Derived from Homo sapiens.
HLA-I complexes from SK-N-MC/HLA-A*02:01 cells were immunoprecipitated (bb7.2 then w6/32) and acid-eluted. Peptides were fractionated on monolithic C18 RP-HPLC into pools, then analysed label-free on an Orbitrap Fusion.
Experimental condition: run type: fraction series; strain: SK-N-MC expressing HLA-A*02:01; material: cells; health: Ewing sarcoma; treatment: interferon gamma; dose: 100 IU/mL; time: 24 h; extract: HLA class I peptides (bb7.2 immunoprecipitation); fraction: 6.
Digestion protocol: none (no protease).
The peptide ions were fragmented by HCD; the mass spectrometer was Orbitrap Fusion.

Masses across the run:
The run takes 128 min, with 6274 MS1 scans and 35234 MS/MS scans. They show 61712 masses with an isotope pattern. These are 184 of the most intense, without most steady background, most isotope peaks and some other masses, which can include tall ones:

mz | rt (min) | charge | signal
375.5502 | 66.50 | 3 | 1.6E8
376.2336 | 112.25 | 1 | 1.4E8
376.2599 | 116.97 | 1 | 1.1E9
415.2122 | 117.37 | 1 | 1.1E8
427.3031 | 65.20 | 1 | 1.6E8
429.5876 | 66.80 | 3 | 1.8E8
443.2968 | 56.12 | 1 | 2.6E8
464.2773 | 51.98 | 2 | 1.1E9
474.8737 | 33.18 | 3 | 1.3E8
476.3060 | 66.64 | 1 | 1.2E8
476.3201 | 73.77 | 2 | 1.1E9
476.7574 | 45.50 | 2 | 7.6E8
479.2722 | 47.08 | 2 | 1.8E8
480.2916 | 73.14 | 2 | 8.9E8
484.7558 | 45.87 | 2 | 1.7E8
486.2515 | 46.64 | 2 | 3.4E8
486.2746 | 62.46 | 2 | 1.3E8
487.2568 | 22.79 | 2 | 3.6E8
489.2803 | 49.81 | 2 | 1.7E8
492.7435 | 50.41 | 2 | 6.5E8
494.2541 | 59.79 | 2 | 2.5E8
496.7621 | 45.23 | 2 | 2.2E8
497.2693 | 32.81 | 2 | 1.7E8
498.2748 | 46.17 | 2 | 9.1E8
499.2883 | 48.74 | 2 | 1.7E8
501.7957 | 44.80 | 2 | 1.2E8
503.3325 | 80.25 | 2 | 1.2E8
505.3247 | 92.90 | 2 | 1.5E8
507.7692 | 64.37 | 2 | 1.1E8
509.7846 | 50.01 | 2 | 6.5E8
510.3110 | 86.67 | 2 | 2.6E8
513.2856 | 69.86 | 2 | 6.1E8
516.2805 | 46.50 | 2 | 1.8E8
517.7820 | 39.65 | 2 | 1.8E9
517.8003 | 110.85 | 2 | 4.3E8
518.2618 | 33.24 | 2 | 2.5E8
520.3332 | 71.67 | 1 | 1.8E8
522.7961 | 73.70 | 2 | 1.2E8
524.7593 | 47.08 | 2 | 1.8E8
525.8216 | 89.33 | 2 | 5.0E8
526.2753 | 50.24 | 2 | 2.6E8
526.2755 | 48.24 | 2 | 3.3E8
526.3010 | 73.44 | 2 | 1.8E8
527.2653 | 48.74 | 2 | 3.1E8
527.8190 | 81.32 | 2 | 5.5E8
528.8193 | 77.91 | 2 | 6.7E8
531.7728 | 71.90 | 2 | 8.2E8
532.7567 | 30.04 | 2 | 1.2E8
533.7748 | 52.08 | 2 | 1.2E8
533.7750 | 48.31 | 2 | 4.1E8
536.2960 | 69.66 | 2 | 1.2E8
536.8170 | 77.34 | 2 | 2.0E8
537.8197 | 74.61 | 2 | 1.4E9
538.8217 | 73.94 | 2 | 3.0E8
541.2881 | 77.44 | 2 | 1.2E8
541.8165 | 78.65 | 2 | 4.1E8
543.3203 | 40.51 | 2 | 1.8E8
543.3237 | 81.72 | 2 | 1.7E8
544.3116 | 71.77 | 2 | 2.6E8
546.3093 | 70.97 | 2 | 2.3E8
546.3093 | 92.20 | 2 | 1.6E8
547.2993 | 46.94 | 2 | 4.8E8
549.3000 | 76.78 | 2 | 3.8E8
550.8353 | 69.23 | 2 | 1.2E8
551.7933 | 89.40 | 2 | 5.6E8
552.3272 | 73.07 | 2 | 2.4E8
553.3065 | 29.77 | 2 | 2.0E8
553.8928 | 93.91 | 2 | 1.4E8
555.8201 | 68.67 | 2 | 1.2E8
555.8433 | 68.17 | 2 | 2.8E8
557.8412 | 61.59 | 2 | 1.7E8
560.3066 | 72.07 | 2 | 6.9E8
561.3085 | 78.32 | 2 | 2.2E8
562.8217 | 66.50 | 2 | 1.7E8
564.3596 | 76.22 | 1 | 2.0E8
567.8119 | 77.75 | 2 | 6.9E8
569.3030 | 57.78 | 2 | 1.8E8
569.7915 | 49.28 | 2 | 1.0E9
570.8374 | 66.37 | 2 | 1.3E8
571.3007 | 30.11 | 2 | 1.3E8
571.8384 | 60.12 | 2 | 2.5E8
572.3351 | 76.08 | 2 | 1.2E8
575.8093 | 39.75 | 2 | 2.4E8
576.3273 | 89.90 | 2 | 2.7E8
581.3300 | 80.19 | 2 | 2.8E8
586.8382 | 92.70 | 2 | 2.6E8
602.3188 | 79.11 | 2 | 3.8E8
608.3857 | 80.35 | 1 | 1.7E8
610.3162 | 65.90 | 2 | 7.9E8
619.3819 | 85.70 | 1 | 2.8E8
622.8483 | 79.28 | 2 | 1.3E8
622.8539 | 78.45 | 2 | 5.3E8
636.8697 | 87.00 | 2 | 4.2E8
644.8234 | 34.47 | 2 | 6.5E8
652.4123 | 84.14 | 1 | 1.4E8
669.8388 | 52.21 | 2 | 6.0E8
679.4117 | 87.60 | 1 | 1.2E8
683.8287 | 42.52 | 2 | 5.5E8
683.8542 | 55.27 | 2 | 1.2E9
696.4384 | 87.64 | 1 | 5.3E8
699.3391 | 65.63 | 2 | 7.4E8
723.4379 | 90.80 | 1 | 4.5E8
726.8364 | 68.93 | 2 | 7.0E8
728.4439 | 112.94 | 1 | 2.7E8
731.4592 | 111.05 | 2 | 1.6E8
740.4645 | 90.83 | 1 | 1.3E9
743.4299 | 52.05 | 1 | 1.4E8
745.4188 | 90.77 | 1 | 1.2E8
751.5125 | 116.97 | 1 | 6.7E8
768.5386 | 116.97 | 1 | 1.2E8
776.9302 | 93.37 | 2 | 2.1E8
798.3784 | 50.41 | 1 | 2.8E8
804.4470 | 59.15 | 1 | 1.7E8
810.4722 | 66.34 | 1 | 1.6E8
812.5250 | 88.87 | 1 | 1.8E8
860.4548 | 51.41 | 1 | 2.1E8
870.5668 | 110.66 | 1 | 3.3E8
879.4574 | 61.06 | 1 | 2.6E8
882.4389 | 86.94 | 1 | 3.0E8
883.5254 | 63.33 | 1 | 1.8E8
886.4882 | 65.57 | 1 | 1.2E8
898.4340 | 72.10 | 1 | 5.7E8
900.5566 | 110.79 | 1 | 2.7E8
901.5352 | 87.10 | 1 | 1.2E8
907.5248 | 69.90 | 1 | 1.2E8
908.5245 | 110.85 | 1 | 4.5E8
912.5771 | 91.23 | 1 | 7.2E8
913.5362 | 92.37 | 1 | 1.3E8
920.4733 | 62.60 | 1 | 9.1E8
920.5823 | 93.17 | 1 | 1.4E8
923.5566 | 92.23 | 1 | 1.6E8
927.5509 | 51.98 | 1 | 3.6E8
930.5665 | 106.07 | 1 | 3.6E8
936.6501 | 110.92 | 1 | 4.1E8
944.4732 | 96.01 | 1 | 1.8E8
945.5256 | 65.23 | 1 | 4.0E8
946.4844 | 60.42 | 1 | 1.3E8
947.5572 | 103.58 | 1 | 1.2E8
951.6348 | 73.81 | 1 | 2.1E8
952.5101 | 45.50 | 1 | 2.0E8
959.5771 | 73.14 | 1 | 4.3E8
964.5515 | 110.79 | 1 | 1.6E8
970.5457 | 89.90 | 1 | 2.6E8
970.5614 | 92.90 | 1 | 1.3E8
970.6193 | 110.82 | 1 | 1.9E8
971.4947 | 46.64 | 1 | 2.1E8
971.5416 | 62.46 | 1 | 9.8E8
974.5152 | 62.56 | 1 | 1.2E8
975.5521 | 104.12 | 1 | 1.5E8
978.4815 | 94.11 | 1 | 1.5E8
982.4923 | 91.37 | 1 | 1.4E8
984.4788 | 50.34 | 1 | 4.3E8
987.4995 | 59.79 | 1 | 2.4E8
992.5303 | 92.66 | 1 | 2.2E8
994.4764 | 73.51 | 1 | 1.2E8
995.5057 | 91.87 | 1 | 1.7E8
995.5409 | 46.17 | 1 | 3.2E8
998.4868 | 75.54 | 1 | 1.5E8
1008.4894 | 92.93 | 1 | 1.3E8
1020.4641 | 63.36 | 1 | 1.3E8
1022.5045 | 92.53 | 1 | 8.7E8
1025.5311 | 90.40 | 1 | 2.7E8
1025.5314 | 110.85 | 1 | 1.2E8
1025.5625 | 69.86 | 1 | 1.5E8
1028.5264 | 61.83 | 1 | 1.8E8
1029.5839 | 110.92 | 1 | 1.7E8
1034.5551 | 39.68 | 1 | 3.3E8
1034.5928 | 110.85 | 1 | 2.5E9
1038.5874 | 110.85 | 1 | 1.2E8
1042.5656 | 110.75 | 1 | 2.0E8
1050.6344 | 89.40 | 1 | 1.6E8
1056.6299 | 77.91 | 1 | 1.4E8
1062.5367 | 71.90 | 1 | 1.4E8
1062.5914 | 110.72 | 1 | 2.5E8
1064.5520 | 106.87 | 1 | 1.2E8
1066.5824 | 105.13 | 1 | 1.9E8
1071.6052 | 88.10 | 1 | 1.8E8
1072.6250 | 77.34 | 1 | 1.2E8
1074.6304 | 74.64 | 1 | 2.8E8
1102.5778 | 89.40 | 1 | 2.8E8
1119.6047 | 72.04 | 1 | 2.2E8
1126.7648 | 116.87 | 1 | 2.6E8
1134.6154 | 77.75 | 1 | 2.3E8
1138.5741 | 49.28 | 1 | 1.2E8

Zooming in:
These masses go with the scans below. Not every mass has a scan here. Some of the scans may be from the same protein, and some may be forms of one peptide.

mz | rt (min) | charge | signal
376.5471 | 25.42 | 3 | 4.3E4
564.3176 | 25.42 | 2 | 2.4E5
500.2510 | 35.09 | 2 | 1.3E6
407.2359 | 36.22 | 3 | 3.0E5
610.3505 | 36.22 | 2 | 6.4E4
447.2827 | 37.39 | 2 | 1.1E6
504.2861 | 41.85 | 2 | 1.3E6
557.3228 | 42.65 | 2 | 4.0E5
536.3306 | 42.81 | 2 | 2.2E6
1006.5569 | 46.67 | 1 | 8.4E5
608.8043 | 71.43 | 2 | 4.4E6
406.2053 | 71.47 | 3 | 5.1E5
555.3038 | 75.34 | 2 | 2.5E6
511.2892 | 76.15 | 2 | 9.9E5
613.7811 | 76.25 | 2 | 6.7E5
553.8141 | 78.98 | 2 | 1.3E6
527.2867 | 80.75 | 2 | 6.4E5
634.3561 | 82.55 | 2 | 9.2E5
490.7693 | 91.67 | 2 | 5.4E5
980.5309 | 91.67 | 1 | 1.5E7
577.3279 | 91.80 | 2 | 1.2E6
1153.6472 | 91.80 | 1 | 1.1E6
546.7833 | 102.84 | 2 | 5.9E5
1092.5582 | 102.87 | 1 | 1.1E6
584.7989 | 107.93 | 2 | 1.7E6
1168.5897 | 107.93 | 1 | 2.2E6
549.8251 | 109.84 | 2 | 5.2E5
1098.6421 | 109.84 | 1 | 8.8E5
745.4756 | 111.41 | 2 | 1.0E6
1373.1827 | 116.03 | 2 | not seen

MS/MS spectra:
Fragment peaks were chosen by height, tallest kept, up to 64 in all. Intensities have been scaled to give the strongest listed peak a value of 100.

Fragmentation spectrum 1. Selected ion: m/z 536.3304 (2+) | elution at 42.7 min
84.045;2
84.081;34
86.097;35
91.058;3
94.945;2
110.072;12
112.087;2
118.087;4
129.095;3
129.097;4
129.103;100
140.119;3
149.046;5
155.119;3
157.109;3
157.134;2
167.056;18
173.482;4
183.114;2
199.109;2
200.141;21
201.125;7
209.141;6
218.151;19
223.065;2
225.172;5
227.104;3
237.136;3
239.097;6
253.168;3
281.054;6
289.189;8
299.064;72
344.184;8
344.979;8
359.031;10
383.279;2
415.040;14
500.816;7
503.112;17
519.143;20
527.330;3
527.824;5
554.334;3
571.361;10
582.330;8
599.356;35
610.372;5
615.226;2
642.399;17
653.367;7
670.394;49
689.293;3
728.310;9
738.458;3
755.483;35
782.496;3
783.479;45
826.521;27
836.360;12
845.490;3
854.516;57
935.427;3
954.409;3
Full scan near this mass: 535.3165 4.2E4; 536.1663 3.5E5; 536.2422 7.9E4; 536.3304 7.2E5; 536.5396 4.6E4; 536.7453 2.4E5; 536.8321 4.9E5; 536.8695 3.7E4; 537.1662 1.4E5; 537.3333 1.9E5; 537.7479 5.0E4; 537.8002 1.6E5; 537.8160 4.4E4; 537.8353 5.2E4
Matched peaks: 854.516 b8; 670.394 b6; 783.479 b7; 755.483 a7; 86.097 imm(L/I); 599.356 b5; 84.081 imm(K-NH3); 826.521 a8; 200.141 y2-H2O; 218.151 y2; 642.399 a6; 571.361 a5; 289.189 y3; 582.330 b5-NH3; 653.367 b6-NH3; 201.125 y2-NH3; 527.824 precursor-NH3^2; 527.330 precursor-H2O^2; 253.168 b2-NH3; 383.279 b3; 112.087 imm(R-NH3); 84.045 imm(E-H2O)
Call: RIISEAIAKA (secure)
Protein: Chromodomain-helicase-DNA-binding protein 9 (CHD9, Q3L8U1)

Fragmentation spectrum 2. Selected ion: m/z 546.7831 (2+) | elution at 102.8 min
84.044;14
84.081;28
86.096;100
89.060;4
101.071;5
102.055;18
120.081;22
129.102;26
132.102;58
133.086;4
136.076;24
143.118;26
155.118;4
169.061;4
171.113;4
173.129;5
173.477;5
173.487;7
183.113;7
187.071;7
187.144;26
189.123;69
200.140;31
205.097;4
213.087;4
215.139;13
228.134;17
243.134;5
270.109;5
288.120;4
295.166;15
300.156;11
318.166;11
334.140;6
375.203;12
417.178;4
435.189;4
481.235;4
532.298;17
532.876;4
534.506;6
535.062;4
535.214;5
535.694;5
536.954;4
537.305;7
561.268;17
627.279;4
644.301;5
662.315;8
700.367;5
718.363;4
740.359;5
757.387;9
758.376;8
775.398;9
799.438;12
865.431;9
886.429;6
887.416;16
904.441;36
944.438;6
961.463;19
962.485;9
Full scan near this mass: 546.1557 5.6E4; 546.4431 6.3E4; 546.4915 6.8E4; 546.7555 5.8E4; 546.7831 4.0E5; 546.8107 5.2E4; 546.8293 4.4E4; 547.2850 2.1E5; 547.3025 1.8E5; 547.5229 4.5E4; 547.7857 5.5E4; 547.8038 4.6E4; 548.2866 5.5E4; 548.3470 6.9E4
Matched peaks: 86.096 imm(L/I); 189.123 y2; 132.102 y1; 904.441 b8; 200.140 a2; 187.144 int TL-CO; 120.081 imm(F); 961.463 b9; 102.055 imm(E); 228.134 b2; 561.268 b5; 532.298 y5; 887.416 b8-NH3; 84.044 imm(E-H2O); 215.139 int TL; 375.203 b3; 300.156 y3-H2O; 318.166 y3; 757.387 b7-H2O; 865.431 y8; 775.398 b7; 662.315 b6; 758.376 b7-NH3; 187.071 int GE; 944.438 b9-NH3; 886.429 b8-H2O; 334.140 int FGE; 644.301 b6-H2O; 270.109 int GET-H2O; 243.134 int LE; 169.061 int GE-H2O; 205.097 int FG; 171.113 y2-H2O; 288.120 int GET; 718.363 y7; 435.189 int FGET
Call: NLFGETLEGL (secure)
Protein: Chromodomain-helicase-DNA-binding protein 9 (CHD9, Q3L8U1)

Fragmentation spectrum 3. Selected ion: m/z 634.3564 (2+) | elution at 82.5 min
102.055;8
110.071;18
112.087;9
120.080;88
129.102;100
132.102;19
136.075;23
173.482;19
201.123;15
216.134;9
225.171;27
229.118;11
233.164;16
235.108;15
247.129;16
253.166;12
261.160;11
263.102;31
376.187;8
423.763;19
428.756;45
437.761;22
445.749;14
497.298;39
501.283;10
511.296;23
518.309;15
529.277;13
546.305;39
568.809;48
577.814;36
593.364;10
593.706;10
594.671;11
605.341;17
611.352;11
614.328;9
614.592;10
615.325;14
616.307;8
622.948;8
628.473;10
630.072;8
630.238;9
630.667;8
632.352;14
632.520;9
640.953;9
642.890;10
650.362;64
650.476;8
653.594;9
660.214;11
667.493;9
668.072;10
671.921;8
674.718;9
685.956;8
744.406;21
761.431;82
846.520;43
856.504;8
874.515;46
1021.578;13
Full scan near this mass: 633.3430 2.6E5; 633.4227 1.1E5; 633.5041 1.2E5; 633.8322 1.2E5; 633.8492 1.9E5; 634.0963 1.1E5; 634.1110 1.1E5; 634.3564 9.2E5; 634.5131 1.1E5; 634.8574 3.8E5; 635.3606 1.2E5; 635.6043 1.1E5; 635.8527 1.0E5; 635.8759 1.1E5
Matched peaks: 120.080 imm(F); 761.431 b6; 568.809 b9^2; 874.515 b7; 428.756 b7-H2O^2; 846.520 a7; 546.305 b4; 263.102 int FD; 511.296 b8^2; 437.761 b7^2; 744.406 b6-NH3; 132.102 y1; 233.164 int LF-CO; 247.129 y2; 518.309 a4; 235.108 int FD-CO; 615.325 b5-H2O; 1021.578 b8; 529.277 b4-NH3; 253.166 b2-NH3; 229.118 y2-H2O; 261.160 int LF; 216.134 int SK; 112.087 imm(R-NH3); 102.055 imm(E); 616.307 b5-NH3; 856.504 b7-H2O; 376.187 y3-H2O
Call: RLFESKLFDI (probable)
Protein: Phosphatidylinositol 4-kinase beta (PI4KB, Q9UBF8)

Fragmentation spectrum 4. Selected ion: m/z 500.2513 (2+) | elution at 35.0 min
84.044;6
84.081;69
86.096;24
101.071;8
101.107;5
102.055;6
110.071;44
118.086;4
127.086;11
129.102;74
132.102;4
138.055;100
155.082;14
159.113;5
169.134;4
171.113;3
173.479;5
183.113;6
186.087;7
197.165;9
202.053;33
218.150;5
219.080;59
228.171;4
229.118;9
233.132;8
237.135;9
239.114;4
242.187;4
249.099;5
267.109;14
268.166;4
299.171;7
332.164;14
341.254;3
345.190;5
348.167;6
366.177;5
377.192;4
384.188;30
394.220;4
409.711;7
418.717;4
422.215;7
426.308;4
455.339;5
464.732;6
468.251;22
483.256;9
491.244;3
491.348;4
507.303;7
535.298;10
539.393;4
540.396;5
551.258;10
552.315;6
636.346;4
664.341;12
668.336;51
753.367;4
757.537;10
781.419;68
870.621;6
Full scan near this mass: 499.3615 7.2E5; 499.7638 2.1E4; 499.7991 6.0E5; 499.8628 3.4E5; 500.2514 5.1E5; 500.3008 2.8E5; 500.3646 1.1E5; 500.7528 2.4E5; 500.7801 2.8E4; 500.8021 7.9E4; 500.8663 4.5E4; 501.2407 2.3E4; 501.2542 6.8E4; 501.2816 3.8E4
Matched peaks: 781.419 y7; 219.080 b2; 668.336 y6; 110.071 imm(H); 384.188 y3; 86.096 imm(L/I); 468.251 precursor-CH4SO^2; 155.082 b2-CH4SO; 332.164 b3; 483.256 y4; 229.118 y2-H2O; 101.071 imm(Q); 299.171 int LGQ; 422.215 int GQVH; 464.732 y8^2; 84.044 imm(E-H2O); 552.315 b6-CH4SO; 102.055 imm(E); 366.177 y3-H2O; 268.166 b3-CH4SO; 118.086 y1; 753.367 b7; 377.192 b7^2; 491.244 precursor-H2O^2
Call: AM[Oxidation]LGQVHEV (secure)
Protein: Collagen alpha-1(XVIII) chain (COL18A1, P39060)

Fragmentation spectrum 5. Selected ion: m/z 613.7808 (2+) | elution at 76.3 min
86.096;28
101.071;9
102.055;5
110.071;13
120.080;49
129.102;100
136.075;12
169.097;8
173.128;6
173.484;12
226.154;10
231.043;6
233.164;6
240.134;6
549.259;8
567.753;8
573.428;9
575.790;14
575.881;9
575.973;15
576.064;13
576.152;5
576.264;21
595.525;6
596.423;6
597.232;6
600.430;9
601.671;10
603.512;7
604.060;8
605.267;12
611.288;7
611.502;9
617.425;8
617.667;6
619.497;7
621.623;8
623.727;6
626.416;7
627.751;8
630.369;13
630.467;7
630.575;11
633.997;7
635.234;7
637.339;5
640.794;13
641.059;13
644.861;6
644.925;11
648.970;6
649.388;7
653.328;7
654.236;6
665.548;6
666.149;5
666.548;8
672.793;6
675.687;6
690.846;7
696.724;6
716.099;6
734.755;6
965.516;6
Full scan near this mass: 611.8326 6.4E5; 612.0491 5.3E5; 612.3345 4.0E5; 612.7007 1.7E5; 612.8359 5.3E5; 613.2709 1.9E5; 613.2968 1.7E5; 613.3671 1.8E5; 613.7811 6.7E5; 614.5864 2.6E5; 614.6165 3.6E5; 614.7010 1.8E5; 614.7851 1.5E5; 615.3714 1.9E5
Matched peaks: none
Call: none found

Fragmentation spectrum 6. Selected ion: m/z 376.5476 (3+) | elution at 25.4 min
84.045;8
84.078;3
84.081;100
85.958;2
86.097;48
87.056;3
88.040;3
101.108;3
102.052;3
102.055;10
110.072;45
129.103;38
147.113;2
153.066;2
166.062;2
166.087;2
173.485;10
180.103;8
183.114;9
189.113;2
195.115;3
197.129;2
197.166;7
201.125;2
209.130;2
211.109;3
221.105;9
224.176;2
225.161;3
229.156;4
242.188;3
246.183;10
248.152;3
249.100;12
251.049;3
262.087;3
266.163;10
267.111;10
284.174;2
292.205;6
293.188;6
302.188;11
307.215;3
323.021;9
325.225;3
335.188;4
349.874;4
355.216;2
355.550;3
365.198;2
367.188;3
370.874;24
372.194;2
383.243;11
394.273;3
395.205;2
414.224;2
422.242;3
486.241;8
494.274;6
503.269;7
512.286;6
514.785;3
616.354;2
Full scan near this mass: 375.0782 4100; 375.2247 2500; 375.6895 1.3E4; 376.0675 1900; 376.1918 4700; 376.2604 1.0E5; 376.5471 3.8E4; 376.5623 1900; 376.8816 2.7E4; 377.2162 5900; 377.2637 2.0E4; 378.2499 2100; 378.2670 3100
Matched peaks: 84.081 imm(K-NH3); 86.097 imm(L/I); 110.072 imm(H); 370.874 precursor-NH3^3; 383.243 y3; 246.183 y2; 102.055 imm(E); 486.241 b4-NH3; 84.045 imm(E-H2O); 503.269 b4; 512.286 y4; 494.274 y4-H2O; 229.156 y2-NH3; 225.161 b2-NH3; 101.108 a1; 242.188 b2; 325.225 b3-CH4SO; 87.056 imm(N); 195.115 b3^2; 616.354 b5; 224.176 b2-H2O; 395.205 int EHK; 355.216 precursor-CH4SO^3; 372.194 b3-NH3
Call: KLM[Oxidation]NLEHKV (secure)
Protein: Chromodomain-helicase-DNA-binding protein 9 (CHD9, Q3L8U1)

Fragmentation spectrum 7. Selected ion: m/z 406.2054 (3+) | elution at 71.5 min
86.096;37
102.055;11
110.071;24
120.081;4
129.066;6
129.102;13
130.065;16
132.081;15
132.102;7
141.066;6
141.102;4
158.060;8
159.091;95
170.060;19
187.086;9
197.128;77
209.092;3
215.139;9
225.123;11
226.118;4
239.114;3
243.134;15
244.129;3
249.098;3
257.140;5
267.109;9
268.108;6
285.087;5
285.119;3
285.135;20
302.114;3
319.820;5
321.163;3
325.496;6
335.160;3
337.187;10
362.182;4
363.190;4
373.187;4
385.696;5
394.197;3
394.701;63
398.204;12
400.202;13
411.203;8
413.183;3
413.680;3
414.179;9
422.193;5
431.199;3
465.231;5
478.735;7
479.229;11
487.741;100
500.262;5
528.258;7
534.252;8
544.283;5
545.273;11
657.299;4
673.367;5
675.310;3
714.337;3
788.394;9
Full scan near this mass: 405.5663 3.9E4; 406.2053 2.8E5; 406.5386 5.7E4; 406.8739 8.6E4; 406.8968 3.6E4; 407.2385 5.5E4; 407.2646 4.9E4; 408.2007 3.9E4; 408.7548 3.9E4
Matched peaks: 487.741 y7^2; 159.091 imm(W); 394.701 y6^2; 86.096 imm(L/I); 110.071 imm(H); 285.135 int FH; 243.134 b2; 400.202 precursor-H2O^3; 398.204 y3; 545.273 y4; 225.123 b2-H2O; 102.055 a1; 479.229 y7-NH3^2; 337.187 y5^2; 215.139 a2; 414.179 int FHE; 267.109 int HE; 788.394 y6; 534.252 b8-H2O^2; 411.203 b3-H2O; 132.102 y1; 478.735 b7^2; 528.258 int DKFH; 325.496 y7^3; 673.367 y5; 385.696 y6-H2O^2; 544.283 y8^2; 257.140 int FH-CO; 363.190 y8^3; 120.081 imm(F); 302.114 int WD; 249.098 int HE-H2O; 239.114 int HE-CO; 244.129 int DK
Call: ELWDKFHEL (secure)
Protein: T-box transcription factor TBX20 (TBX20, Q9UMR3)

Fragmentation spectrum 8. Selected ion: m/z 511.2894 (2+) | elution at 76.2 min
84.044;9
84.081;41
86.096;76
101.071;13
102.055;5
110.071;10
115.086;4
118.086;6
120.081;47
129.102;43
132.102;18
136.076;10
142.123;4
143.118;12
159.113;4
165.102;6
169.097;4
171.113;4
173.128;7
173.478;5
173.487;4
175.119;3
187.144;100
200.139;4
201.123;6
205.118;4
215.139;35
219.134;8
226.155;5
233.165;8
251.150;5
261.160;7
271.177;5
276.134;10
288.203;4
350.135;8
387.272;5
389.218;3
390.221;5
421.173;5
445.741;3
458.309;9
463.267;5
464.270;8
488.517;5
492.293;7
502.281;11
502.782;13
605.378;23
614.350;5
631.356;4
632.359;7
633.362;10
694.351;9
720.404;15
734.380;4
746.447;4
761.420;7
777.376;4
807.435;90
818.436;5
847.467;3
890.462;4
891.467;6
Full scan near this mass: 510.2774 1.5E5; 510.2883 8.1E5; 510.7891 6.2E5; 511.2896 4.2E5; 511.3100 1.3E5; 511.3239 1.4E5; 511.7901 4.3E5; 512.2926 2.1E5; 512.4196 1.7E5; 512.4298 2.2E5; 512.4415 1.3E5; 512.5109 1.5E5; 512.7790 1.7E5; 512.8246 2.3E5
Matched peaks: 187.144 a2; 807.435 y7; 86.096 imm(L/I); 120.081 imm(F); 215.139 b2; 605.378 y5; 132.102 y1; 720.404 y6; 502.782 precursor-H2O^2+i; 143.118 int AV-CO; 502.281 precursor-H2O^2; 458.309 y4; 350.135 int SDF; 173.128 int LS-CO; 201.123 int LS; 387.272 y3; 271.177 y2-NH3; 421.173 int SDFA; 171.113 int AV; 288.203 y2; 445.741 b8^2
Call: TLSDFAVRL (secure)
Protein: Neurobeachin-like protein 2 (NBEAL2, Q6ZNJ1)

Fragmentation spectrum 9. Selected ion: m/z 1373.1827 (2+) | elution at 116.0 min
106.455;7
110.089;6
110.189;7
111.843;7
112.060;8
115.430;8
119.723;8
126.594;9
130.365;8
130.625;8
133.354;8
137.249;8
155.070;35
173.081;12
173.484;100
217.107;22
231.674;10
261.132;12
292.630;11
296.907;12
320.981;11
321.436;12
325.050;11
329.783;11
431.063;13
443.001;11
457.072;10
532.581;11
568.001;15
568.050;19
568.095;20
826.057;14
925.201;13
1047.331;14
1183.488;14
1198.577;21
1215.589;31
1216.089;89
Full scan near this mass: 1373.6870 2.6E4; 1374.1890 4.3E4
Matched peaks: none
Call: unidentified

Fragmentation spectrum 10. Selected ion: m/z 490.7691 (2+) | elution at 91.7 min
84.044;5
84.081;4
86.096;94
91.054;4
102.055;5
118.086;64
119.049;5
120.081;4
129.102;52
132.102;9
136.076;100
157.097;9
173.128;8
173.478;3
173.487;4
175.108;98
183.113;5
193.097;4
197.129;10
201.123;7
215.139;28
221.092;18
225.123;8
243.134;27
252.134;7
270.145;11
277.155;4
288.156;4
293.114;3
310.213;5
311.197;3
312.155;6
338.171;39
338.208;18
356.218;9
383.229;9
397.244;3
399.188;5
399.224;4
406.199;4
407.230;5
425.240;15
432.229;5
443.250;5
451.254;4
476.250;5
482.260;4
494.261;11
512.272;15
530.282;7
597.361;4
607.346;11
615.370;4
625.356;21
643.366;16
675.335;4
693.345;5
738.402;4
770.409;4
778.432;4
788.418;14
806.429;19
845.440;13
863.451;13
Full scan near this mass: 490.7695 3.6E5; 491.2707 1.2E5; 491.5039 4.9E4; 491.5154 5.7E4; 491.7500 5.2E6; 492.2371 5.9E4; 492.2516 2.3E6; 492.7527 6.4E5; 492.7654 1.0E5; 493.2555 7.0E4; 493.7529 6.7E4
Matched peaks: 136.076 imm(Y); 175.108 y2; 86.096 imm(L/I); 118.086 y1; 338.171 y3; 215.139 a2; 243.134 b2; 625.356 b6-H2O; 806.429 b7; 221.092 int YG; 338.208 b3-H2O; 643.366 b6; 425.240 b4-H2O; 512.272 b5-H2O; 788.418 b7-H2O; 845.440 b8-H2O; 863.451 b8; 270.145 int LSS-H2O; 356.218 b3; 157.097 y2-H2O; 173.128 int LS-CO; 225.123 b2-H2O; 201.123 int LS; 530.282 b5; 183.113 int LS-H2O; 443.250 b4; 84.044 imm(E-H2O); 102.055 a1; 778.432 a7; 482.260 precursor-NH3^2; 738.402 y7; 288.156 int LSS; 451.254 y4; 193.097 int YG-CO; 615.370 a6; 277.155 int IY
Call: ELLSSIYGV (secure)
Protein: Ankyrin repeat and EF-hand domain-containing protein 1 (ANKEF1, Q9NU02)

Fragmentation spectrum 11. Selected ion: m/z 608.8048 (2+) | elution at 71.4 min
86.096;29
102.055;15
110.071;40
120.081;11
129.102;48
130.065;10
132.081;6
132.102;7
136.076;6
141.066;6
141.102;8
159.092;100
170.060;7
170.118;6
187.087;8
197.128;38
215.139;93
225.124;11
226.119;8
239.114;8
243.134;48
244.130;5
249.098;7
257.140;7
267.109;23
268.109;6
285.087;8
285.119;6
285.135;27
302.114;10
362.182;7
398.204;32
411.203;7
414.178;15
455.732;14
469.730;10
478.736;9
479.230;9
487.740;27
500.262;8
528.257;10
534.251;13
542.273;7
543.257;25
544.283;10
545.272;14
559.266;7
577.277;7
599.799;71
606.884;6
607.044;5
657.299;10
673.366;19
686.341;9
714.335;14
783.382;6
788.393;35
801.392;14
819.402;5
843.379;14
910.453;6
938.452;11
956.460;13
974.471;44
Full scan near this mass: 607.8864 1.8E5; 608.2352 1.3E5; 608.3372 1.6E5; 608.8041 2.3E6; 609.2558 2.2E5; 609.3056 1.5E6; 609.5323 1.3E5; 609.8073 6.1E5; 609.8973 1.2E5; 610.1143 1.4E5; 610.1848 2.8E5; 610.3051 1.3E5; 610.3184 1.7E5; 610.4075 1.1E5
The same neutral mass as scan 7, at another charge and at about the same time. The peaks in common include that scan's b7^2, y1, y3, y4, y5, y6, y7^2 and y8^2.
Matched peaks: 159.092 imm(W); 215.139 a2; 599.799 precursor-H2O^2; 243.134 b2; 974.471 y7; 110.071 imm(H); 788.393 y6; 398.204 y3; 86.096 imm(L/I); 487.740 y7^2; 285.135 int FH; 543.257 b8^2; 267.109 int HE; 673.366 y5; 102.055 a1; 414.178 int FHE; 545.272 y4; 801.392 b6-H2O; 534.251 b8-H2O^2; 956.460 b7; 938.452 b7-H2O; 225.124 b2-H2O; 120.081 imm(F); 544.283 y8^2; 469.730 b7-H2O^2; 528.257 int DKFH; 302.114 int WD; 478.736 b7^2; 479.230 y7-NH3^2; 239.114 int HE-CO; 577.277 int WDKF; 132.102 y1; 257.140 int FH-CO; 249.098 int HE-H2O; 411.203 b3-H2O; 542.273 int KFHE; 819.402 b6; 244.130 int DK
Call: ELWDKFHEL (secure)
Protein: T-box transcription factor TBX20 (TBX20, Q9UMR3)

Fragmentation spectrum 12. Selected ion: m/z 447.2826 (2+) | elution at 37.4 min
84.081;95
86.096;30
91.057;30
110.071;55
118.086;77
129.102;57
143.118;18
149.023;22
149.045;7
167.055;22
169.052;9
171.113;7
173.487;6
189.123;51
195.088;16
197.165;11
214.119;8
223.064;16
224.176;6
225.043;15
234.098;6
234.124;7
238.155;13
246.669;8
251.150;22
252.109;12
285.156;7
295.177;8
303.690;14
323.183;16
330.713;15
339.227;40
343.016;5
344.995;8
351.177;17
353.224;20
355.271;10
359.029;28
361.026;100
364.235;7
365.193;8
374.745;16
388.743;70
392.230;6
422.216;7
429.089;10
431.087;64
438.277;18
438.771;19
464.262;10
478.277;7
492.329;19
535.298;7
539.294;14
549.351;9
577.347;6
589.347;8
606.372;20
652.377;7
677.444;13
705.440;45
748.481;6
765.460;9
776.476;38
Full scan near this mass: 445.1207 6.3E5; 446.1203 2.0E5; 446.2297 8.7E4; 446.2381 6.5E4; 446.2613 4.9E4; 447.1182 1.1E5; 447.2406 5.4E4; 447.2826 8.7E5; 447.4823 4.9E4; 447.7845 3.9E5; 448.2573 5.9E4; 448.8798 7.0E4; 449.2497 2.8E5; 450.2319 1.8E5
Matched peaks: 84.081 imm(K-NH3); 118.086 y1; 388.743 b8^2; 110.071 imm(H); 189.123 y2; 705.440 b7; 776.476 b8; 86.096 imm(L/I); 251.150 int LH; 353.224 b7^2; 606.372 b6; 492.329 b4; 438.771 precursor-NH3^2; 438.277 precursor-H2O^2; 351.177 int HGGV; 195.088 int HG; 303.690 b6^2; 539.294 y6; 677.444 a7; 238.155 b4-NH3^2; 252.109 int HGG; 355.271 b3; 549.351 b5; 765.460 y8; 365.193 int LHGG; 246.669 b4^2; 589.347 b6-NH3; 295.177 b6-NH3^2; 214.119 int GGV; 652.377 y7; 285.156 int GGVA; 171.113 y2-H2O; 364.235 int LLH; 224.176 b2-H2O; 748.481 a8
Call: KLLHGGVAV (secure)
Protein: Phosphatidylinositol 4-kinase beta (PI4KB, Q9UBF8)

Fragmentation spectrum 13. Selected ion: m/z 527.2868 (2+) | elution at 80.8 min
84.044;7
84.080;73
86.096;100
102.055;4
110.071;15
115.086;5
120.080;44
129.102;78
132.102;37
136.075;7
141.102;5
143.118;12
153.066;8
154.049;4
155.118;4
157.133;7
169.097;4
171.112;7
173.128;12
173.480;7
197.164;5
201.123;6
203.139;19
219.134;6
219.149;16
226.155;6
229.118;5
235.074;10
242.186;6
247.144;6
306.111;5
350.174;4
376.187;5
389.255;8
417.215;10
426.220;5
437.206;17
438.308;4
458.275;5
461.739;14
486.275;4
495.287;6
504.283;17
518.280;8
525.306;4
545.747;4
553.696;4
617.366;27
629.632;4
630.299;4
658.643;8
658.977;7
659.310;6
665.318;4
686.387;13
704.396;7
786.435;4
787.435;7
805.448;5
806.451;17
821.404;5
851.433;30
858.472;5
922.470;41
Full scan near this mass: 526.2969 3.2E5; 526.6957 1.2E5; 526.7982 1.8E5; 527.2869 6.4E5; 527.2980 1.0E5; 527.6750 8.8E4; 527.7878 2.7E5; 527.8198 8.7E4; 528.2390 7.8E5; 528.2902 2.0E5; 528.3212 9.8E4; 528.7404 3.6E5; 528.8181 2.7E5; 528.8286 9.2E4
Matched peaks: 86.096 imm(L/I); 84.080 imm(K-NH3); 120.080 imm(F); 922.470 b8; 132.102 y1; 851.433 b7; 617.366 b5; 203.139 y2; 504.283 b4; 437.206 y4; 461.739 b8^2; 686.387 b6-H2O; 173.128 int IS-CO; 417.215 b7-H2O^2; 235.074 int SM[Oxidation]; 389.255 b3; 518.280 precursor-H2O^2; 787.435 b7-CH4SO; 704.396 b6; 201.123 int IS; 242.186 b2; 495.287 precursor-CH4SO^2; 426.220 b7^2; 306.111 int SM[Oxidation]A; 858.472 b8-CH4SO; 376.187 int LFD; 229.118 int DI; 665.318 y6; 486.275 b4-H2O; 350.174 y3
Call: KLFDISM[Oxidation]AI (secure)
Protein: Phosphatidylinositol 4-kinase beta (PI4KB, Q9UBF8)

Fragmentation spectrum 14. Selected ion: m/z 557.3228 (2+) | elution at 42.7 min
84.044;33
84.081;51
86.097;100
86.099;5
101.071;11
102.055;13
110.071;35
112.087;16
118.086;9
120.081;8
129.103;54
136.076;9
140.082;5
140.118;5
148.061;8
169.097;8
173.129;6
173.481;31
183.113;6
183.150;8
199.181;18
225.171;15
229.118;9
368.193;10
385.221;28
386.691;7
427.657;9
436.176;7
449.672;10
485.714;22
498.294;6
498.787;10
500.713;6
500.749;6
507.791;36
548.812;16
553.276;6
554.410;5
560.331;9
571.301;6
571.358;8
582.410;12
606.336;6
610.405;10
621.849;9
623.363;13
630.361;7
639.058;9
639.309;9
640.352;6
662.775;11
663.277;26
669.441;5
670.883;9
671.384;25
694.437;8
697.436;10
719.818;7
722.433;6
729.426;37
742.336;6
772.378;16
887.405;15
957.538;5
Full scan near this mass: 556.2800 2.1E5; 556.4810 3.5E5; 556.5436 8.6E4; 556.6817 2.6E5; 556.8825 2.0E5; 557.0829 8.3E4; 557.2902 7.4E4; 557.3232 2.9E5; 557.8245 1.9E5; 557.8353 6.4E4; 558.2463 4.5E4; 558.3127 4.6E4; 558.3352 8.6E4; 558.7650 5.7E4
Matched peaks: none
Call: none found

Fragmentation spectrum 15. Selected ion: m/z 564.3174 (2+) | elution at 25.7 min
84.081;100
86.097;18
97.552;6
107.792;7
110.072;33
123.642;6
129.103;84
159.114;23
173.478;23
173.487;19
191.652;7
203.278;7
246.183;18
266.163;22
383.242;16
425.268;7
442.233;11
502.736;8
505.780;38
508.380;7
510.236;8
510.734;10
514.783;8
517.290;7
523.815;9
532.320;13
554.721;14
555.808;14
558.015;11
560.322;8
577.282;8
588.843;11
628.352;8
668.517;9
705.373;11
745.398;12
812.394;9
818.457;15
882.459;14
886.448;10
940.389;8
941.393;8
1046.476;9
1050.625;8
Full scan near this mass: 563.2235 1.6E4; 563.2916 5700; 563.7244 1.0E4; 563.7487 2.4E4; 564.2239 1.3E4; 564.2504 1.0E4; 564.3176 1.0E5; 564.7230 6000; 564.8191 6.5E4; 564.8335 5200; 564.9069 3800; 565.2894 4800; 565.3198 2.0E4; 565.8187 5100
Matched peaks: 84.081 imm(K-NH3); 505.780 b8^2; 110.072 imm(H); 246.183 y2; 86.097 imm(L/I); 383.242 y3; 818.457 b7-CH4SO; 555.808 precursor-NH3^2; 882.459 b7; 532.320 precursor-CH4SO^2; 745.398 b6; 886.448 y7
Call: KLM[Oxidation]NLEHKV (secure)
Protein: Chromodomain-helicase-DNA-binding protein 9 (CHD9, Q3L8U1)

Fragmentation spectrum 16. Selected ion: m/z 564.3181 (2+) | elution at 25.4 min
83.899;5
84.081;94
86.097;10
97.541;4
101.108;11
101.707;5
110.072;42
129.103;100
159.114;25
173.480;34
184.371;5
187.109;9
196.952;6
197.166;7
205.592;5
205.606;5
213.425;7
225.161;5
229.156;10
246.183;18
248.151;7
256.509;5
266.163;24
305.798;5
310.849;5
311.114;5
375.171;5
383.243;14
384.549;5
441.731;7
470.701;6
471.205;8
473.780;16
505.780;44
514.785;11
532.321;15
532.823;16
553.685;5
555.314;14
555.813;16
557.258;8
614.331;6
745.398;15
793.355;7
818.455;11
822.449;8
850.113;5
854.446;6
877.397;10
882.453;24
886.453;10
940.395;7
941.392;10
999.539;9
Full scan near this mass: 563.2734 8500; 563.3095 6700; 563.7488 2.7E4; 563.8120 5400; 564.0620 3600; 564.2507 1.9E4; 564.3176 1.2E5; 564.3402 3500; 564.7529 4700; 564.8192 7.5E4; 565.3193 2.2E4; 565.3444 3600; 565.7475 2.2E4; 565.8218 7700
Same precursor as scan 15 and at about the same time. Recurring here: that scan's b6, b7, b8^2, y2, y3 and y7.
Matched peaks: 84.081 imm(K-NH3); 505.780 b8^2; 110.072 imm(H); 882.453 b7; 246.183 y2; 532.823 precursor-CH4SO^2+i; 555.813 precursor-NH3^2; 532.321 precursor-CH4SO^2; 745.398 b6; 555.314 precursor-H2O^2; 383.243 y3; 818.455 b7-CH4SO; 101.108 a1; 886.453 y7; 86.097 imm(L/I); 229.156 y2-NH3; 999.539 y8; 822.449 y7-CH4SO; 441.731 b7^2; 375.171 int LM[Oxidation]N; 225.161 b2-NH3
Call: KLM[Oxidation]NLEHKV (secure)
Protein: Chromodomain-helicase-DNA-binding protein 9 (CHD9, Q3L8U1)

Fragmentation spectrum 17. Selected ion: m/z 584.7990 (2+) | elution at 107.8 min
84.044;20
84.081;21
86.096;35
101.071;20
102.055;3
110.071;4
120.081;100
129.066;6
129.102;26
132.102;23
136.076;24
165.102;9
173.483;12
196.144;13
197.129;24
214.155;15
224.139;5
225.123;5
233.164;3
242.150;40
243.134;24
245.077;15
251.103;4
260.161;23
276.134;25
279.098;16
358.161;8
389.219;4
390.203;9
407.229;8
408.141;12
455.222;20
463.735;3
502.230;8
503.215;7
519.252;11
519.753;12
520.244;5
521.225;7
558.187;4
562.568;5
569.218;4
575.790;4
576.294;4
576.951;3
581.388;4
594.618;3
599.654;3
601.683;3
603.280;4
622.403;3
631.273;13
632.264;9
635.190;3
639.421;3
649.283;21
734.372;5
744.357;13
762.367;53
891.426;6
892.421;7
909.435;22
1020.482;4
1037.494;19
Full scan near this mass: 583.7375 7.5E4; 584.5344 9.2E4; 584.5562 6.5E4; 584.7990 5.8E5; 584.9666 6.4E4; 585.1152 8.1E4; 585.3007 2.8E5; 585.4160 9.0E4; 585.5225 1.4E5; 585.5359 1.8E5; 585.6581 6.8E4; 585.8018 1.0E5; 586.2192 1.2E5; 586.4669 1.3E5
Matched peaks: 120.081 imm(F); 762.367 b6; 242.150 b2; 86.096 imm(L/I); 276.134 int FQ; 243.134 y2-NH3; 136.076 imm(Y); 260.161 y2; 132.102 y1; 909.435 b7; 649.283 b5; 101.071 a1; 84.044 imm(E-H2O); 1037.494 b8; 279.098 int YD; 214.155 a2; 245.077 int DE; 744.357 b6-H2O; 631.273 b5-H2O; 408.141 int YDE; 390.203 y3-NH3; 358.161 int DEL; 502.230 b4-H2O; 407.229 y3; 521.225 int IYDE; 503.215 b4-NH3; 891.426 b7-H2O; 224.139 b2-H2O; 520.244 b4; 734.372 a6; 225.123 b2-NH3; 576.294 precursor-H2O^2+i; 251.103 int YD-CO; 389.219 y3-H2O; 575.790 precursor-H2O^2; 102.055 imm(E)
Call: QIYDELFQI (secure)
Protein: Coiled-coil domain-containing protein 138 (CCDC138, Q96M89)

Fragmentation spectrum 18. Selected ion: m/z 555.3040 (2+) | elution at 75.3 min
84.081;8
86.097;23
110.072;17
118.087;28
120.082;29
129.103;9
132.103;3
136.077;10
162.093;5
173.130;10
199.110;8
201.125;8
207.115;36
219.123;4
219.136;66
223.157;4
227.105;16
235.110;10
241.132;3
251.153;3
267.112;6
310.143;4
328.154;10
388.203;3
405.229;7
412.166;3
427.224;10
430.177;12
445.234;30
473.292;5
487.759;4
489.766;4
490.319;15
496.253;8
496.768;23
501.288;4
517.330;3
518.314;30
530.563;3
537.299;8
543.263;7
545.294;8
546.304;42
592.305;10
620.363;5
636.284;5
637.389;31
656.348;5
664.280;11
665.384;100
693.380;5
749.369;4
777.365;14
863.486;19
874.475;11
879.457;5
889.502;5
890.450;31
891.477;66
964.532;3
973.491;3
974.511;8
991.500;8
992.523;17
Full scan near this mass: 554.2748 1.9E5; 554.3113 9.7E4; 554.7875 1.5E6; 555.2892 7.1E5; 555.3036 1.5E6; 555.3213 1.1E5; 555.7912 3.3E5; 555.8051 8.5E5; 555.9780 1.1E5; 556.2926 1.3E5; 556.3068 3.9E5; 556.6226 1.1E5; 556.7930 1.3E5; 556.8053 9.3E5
Matched peaks: 665.384 b5; 891.477 b7; 219.136 y2; 546.304 precursor-H2O^2; 637.389 a5; 518.314 b4; 445.234 y4; 120.082 imm(F); 118.087 y1; 496.768 b8^2; 86.097 imm(L/I); 863.486 a7; 992.523 b8; 227.105 int PE; 490.319 a4; 592.305 y5; 427.224 y4-H2O; 328.154 int PET; 201.125 y2-H2O; 974.511 b8-H2O; 199.110 int PE-CO; 405.229 b3; 501.288 b4-NH3; 487.759 b8-H2O^2; 310.143 int PET-H2O; 388.203 b3-NH3; 964.532 a8; 241.132 b2-NH3
Call: RTFIFPETV (secure)
Protein: T-box transcription factor TBX20 (TBX20, Q9UMR3)
Probable second peptide in the scan: SFYEHIITV/2 at m/z 554.79, with 235.110 b2; 664.280 b5; 777.365 b6; 874.475 y7; 890.450 b7; 991.500 b8

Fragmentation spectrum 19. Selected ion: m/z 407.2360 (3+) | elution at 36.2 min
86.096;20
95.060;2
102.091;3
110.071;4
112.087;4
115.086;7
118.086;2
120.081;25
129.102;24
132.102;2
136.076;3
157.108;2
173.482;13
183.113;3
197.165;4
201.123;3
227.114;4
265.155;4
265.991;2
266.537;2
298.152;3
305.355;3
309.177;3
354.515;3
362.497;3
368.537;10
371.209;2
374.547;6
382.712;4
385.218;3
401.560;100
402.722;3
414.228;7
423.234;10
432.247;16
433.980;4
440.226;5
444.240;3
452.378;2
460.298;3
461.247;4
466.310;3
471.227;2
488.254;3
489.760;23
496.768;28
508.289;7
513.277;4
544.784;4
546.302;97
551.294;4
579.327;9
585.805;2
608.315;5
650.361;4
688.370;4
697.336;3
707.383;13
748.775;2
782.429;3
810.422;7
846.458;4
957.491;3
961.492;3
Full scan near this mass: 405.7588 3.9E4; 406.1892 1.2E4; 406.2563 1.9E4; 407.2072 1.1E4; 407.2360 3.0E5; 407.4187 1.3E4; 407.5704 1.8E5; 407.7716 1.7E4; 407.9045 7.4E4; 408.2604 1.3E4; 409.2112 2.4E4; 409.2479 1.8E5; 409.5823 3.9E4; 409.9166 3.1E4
Matched peaks: 401.560 precursor-NH3^3; 546.302 y10^2; 120.081 imm(F); 489.760 y9^2; 86.096 imm(L/I); 432.247 y8^2; 707.383 y7; 579.327 y5; 508.289 y4; 112.087 imm(R-NH3); 650.361 y6; 846.458 y8-NH3; 265.155 y2; 385.218 int LDR; 961.492 y9-NH3; 118.086 y1
Call: KLDRGAASRFV (secure)
Protein: Nuclear nucleic acid-binding protein C1D (C1D, Q13901)

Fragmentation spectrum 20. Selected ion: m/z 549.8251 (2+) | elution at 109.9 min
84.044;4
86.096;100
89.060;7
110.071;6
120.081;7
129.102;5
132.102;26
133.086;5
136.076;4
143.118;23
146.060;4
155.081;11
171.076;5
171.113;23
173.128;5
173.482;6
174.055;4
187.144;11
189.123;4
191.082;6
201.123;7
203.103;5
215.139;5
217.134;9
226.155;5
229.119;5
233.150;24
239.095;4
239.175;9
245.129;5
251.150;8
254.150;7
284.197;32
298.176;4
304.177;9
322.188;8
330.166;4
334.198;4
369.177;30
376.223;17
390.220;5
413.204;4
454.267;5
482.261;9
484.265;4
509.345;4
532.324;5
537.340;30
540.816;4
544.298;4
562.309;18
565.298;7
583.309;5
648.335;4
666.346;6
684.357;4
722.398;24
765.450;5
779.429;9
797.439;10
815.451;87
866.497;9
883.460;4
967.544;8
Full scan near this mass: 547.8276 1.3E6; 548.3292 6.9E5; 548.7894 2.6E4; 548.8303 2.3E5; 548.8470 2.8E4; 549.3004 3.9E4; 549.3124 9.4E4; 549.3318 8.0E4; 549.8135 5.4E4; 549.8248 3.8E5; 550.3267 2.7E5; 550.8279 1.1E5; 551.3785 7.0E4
Matched peaks: 86.096 imm(L/I); 815.451 y8; 284.197 b3; 537.340 b6; 369.177 int PGVD; 132.102 y1; 233.150 y2; 143.118 a2; 171.113 b2; 562.309 y5; 155.081 int PG; 797.439 y8-H2O; 482.261 int PGVDL; 866.497 b9; 967.544 b10; 201.123 int DL-CO; 254.150 int PGV; 583.309 int PGVDLT; 215.139 y2-H2O; 229.119 int DL; 203.103 int TT; 765.450 b8; 509.345 a6; 540.816 precursor-H2O^2; 334.198 y3; 544.298 y5-H2O; 330.166 int DLT
Call: GLLPGVDLTTL (secure)
Protein: Chromodomain-helicase-DNA-binding protein 9 (CHD9, Q3L8U1)

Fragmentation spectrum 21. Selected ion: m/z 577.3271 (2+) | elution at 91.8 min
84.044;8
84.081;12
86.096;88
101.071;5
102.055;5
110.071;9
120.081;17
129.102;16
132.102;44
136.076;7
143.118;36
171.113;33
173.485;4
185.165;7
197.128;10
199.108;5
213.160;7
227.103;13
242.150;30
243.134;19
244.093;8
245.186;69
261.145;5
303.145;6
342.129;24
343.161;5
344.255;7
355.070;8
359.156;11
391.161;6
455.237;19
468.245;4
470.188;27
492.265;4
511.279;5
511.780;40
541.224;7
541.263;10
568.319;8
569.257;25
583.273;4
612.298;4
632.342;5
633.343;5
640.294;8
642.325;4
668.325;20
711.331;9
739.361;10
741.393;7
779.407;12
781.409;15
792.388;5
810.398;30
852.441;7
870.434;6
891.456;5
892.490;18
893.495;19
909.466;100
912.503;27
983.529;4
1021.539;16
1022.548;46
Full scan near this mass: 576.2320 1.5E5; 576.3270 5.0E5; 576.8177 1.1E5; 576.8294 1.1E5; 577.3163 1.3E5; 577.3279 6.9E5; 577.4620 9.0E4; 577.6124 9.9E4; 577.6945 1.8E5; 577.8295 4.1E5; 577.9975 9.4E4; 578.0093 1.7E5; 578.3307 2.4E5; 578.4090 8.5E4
Matched peaks: 909.466 b9; 86.096 imm(L/I); 245.186 y2; 1022.548 b10; 132.102 y1; 143.118 a2; 171.113 b2; 810.398 b8; 242.150 b3; 470.188 int PEDQ; 912.503 y8; 569.257 int PEDQV; 342.129 int PED; 668.325 int PEDQVV; 227.103 int PE; 711.331 b7; 568.319 precursor-H2O^2; 84.044 imm(E-H2O); 244.093 int DQ; 344.255 y3; 213.160 int VL; 185.165 int VL-CO; 199.108 int PE-CO; 891.456 b9-H2O; 102.055 imm(E); 792.388 b8-H2O; 101.071 imm(Q); 343.161 int DQV; 583.273 b6; 468.245 b5
Call: GIAPEDQVVLL (secure)
Protein: Ubiquitin-like FUBI-ribosomal protein eS30 fusion protein (FAU, P62861)

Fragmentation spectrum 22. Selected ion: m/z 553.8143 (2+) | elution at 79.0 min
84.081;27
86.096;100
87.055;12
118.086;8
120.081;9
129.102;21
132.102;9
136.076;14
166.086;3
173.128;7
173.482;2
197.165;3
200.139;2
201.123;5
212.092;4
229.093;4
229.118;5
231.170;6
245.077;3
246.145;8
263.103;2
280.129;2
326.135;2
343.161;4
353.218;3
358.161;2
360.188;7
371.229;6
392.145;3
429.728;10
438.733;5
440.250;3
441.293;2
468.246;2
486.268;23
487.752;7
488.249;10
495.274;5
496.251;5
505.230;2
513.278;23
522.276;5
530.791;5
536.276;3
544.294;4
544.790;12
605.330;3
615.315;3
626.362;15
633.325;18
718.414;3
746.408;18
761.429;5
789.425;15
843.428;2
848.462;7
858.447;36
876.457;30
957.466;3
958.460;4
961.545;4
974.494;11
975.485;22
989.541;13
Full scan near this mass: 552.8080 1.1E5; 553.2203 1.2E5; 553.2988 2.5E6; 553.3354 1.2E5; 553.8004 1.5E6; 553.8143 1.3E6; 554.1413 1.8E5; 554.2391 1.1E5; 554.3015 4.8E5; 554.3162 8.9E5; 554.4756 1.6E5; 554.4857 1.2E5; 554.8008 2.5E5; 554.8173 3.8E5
Matched peaks: 86.096 imm(L/I); 858.447 b7-H2O; 876.457 b7; 486.268 b8-H2O^2; 513.278 b4; 626.362 b5; 789.425 b6; 136.076 imm(Y); 989.541 b8; 429.728 b7-H2O^2; 118.086 y1; 848.462 a7; 173.128 int SI-CO; 231.170 y2; 761.429 a6; 496.251 b4-NH3; 438.733 b7^2; 495.274 b8^2; 201.123 int SI; 229.118 int DL; 961.545 a8
Call: RLQDLYSIV (secure)
Protein: Collagen alpha-1(XVIII) chain (COL18A1, P39060)
Probable second peptide in the scan: KLEDFINNI/2 at m/z 553.30, with 132.102 y1; 246.145 y2; 360.188 y3; 371.229 b3; 633.325 b5; 746.408 b6; 974.494 b8

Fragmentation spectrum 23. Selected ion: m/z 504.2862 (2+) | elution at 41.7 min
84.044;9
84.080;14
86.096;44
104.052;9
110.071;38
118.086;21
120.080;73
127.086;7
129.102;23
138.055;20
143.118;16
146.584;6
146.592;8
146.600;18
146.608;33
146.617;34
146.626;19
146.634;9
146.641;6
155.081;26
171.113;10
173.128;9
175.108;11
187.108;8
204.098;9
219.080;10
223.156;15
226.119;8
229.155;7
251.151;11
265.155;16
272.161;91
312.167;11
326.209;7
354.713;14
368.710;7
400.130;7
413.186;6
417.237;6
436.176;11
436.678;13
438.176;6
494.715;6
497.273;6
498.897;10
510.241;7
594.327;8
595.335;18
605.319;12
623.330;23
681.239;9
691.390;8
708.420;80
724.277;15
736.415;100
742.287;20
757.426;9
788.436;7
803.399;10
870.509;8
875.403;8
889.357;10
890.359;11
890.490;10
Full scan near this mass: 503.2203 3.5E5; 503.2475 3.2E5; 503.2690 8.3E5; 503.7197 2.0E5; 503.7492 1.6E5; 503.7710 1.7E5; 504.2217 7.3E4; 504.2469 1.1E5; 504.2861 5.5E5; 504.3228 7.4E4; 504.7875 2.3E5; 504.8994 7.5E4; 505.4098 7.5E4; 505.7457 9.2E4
Matched peaks: 736.415 b6; 272.161 y3; 708.420 a6; 86.096 imm(L/I); 110.071 imm(H); 623.330 b5; 118.086 y1; 595.335 a5; 223.156 a2; 605.319 b5-H2O; 312.167 b5^2; 175.108 y2; 251.151 b2; 890.490 b8; 84.044 imm(E-H2O); 757.426 y7; 870.509 y8; 368.710 b6^2; 417.237 b7^2
Call: HIRESIPGV (secure)
Protein: Mitochondrial tRNA methylthiotransferase CDK5RAP1 (CDK5RAP1, Q96SZ6)
Probable second peptide in the scan: AM[Oxidation]PPPPPQGV/2 at m/z 503.76, with 219.080 b2; 413.186 b4; 497.273 y5; 510.241 b5; 594.327 y6; 788.436 y8

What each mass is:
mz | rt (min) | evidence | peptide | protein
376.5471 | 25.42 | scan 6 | KLM[Oxidation]NLEHKV | CHD9
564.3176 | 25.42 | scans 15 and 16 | KLM[Oxidation]NLEHKV | CHD9
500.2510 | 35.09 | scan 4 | AM[Oxidation]LGQVHEV | COL18A1
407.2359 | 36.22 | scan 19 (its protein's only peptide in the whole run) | KLDRGAASRFV | C1D (rests on one peptide)
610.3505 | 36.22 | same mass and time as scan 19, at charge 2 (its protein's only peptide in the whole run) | KLDRGAASRFV | C1D (rests on one peptide)
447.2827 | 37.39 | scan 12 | KLLHGGVAV | PI4KB
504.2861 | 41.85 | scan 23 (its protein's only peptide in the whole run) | HIRESIPGV | CDK5RAP1 (rests on one peptide)
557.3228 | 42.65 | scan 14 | unknown | -
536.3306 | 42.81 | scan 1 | RIISEAIAKA | CHD9
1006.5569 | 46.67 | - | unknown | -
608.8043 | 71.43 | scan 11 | ELWDKFHEL | TBX20
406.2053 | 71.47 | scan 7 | ELWDKFHEL | TBX20
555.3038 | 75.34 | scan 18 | RTFIFPETV | TBX20
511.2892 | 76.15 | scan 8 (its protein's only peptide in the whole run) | TLSDFAVRL | NBEAL2 (rests on one peptide)
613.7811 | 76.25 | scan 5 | unknown | -
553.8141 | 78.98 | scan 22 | RLQDLYSIV | COL18A1
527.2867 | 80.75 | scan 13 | KLFDISM[Oxidation]AI | PI4KB
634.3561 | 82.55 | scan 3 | RLFESKLFDI | PI4KB
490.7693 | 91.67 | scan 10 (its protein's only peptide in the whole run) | ELLSSIYGV | ANKEF1 (rests on one peptide)
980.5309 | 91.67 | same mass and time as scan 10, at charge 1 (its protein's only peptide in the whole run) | ELLSSIYGV | ANKEF1 (rests on one peptide)
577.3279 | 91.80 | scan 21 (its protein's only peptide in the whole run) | GIAPEDQVVLL | FAU (rests on one peptide)
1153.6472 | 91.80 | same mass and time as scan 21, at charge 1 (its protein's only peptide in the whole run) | GIAPEDQVVLL | FAU (rests on one peptide)
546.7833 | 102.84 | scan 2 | NLFGETLEGL | CHD9
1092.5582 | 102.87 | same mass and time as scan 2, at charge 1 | NLFGETLEGL | CHD9
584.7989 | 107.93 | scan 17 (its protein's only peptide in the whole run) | QIYDELFQI | CCDC138 (rests on one peptide)
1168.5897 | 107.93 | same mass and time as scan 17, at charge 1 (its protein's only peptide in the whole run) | QIYDELFQI | CCDC138 (rests on one peptide)
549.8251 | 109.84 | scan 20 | GLLPGVDLTTL | CHD9
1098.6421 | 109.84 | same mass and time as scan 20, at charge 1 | GLLPGVDLTTL | CHD9
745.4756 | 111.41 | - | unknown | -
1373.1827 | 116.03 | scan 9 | unknown | -

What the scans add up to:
- Scans 1, 2, 6, 15, 16 and 20: 4 peptides of Chromodomain-helicase-DNA-binding protein 9 (CHD9, Q3L8U1). These scans cover residues 13-22, 528-537, 1014-1022 and 2662-2672 of its 2897 residues.
- Scans 3, 12 and 13: 3 peptides of Phosphatidylinositol 4-kinase beta (PI4KB, Q9UBF8). These scans cover residues 60-68 and 132-145 of its 816 residues.
- Scans 4 and 22: 2 peptides of Collagen alpha-1(XVIII) chain (COL18A1, P39060). These scans cover residues 1453-1461 and 1624-1632 of its 1754 residues.
- Scans 7, 11 and 18: 2 peptides of T-box transcription factor TBX20 (TBX20, Q9UMR3). These scans cover residues 108-116 and 252-260 of its 447 residues.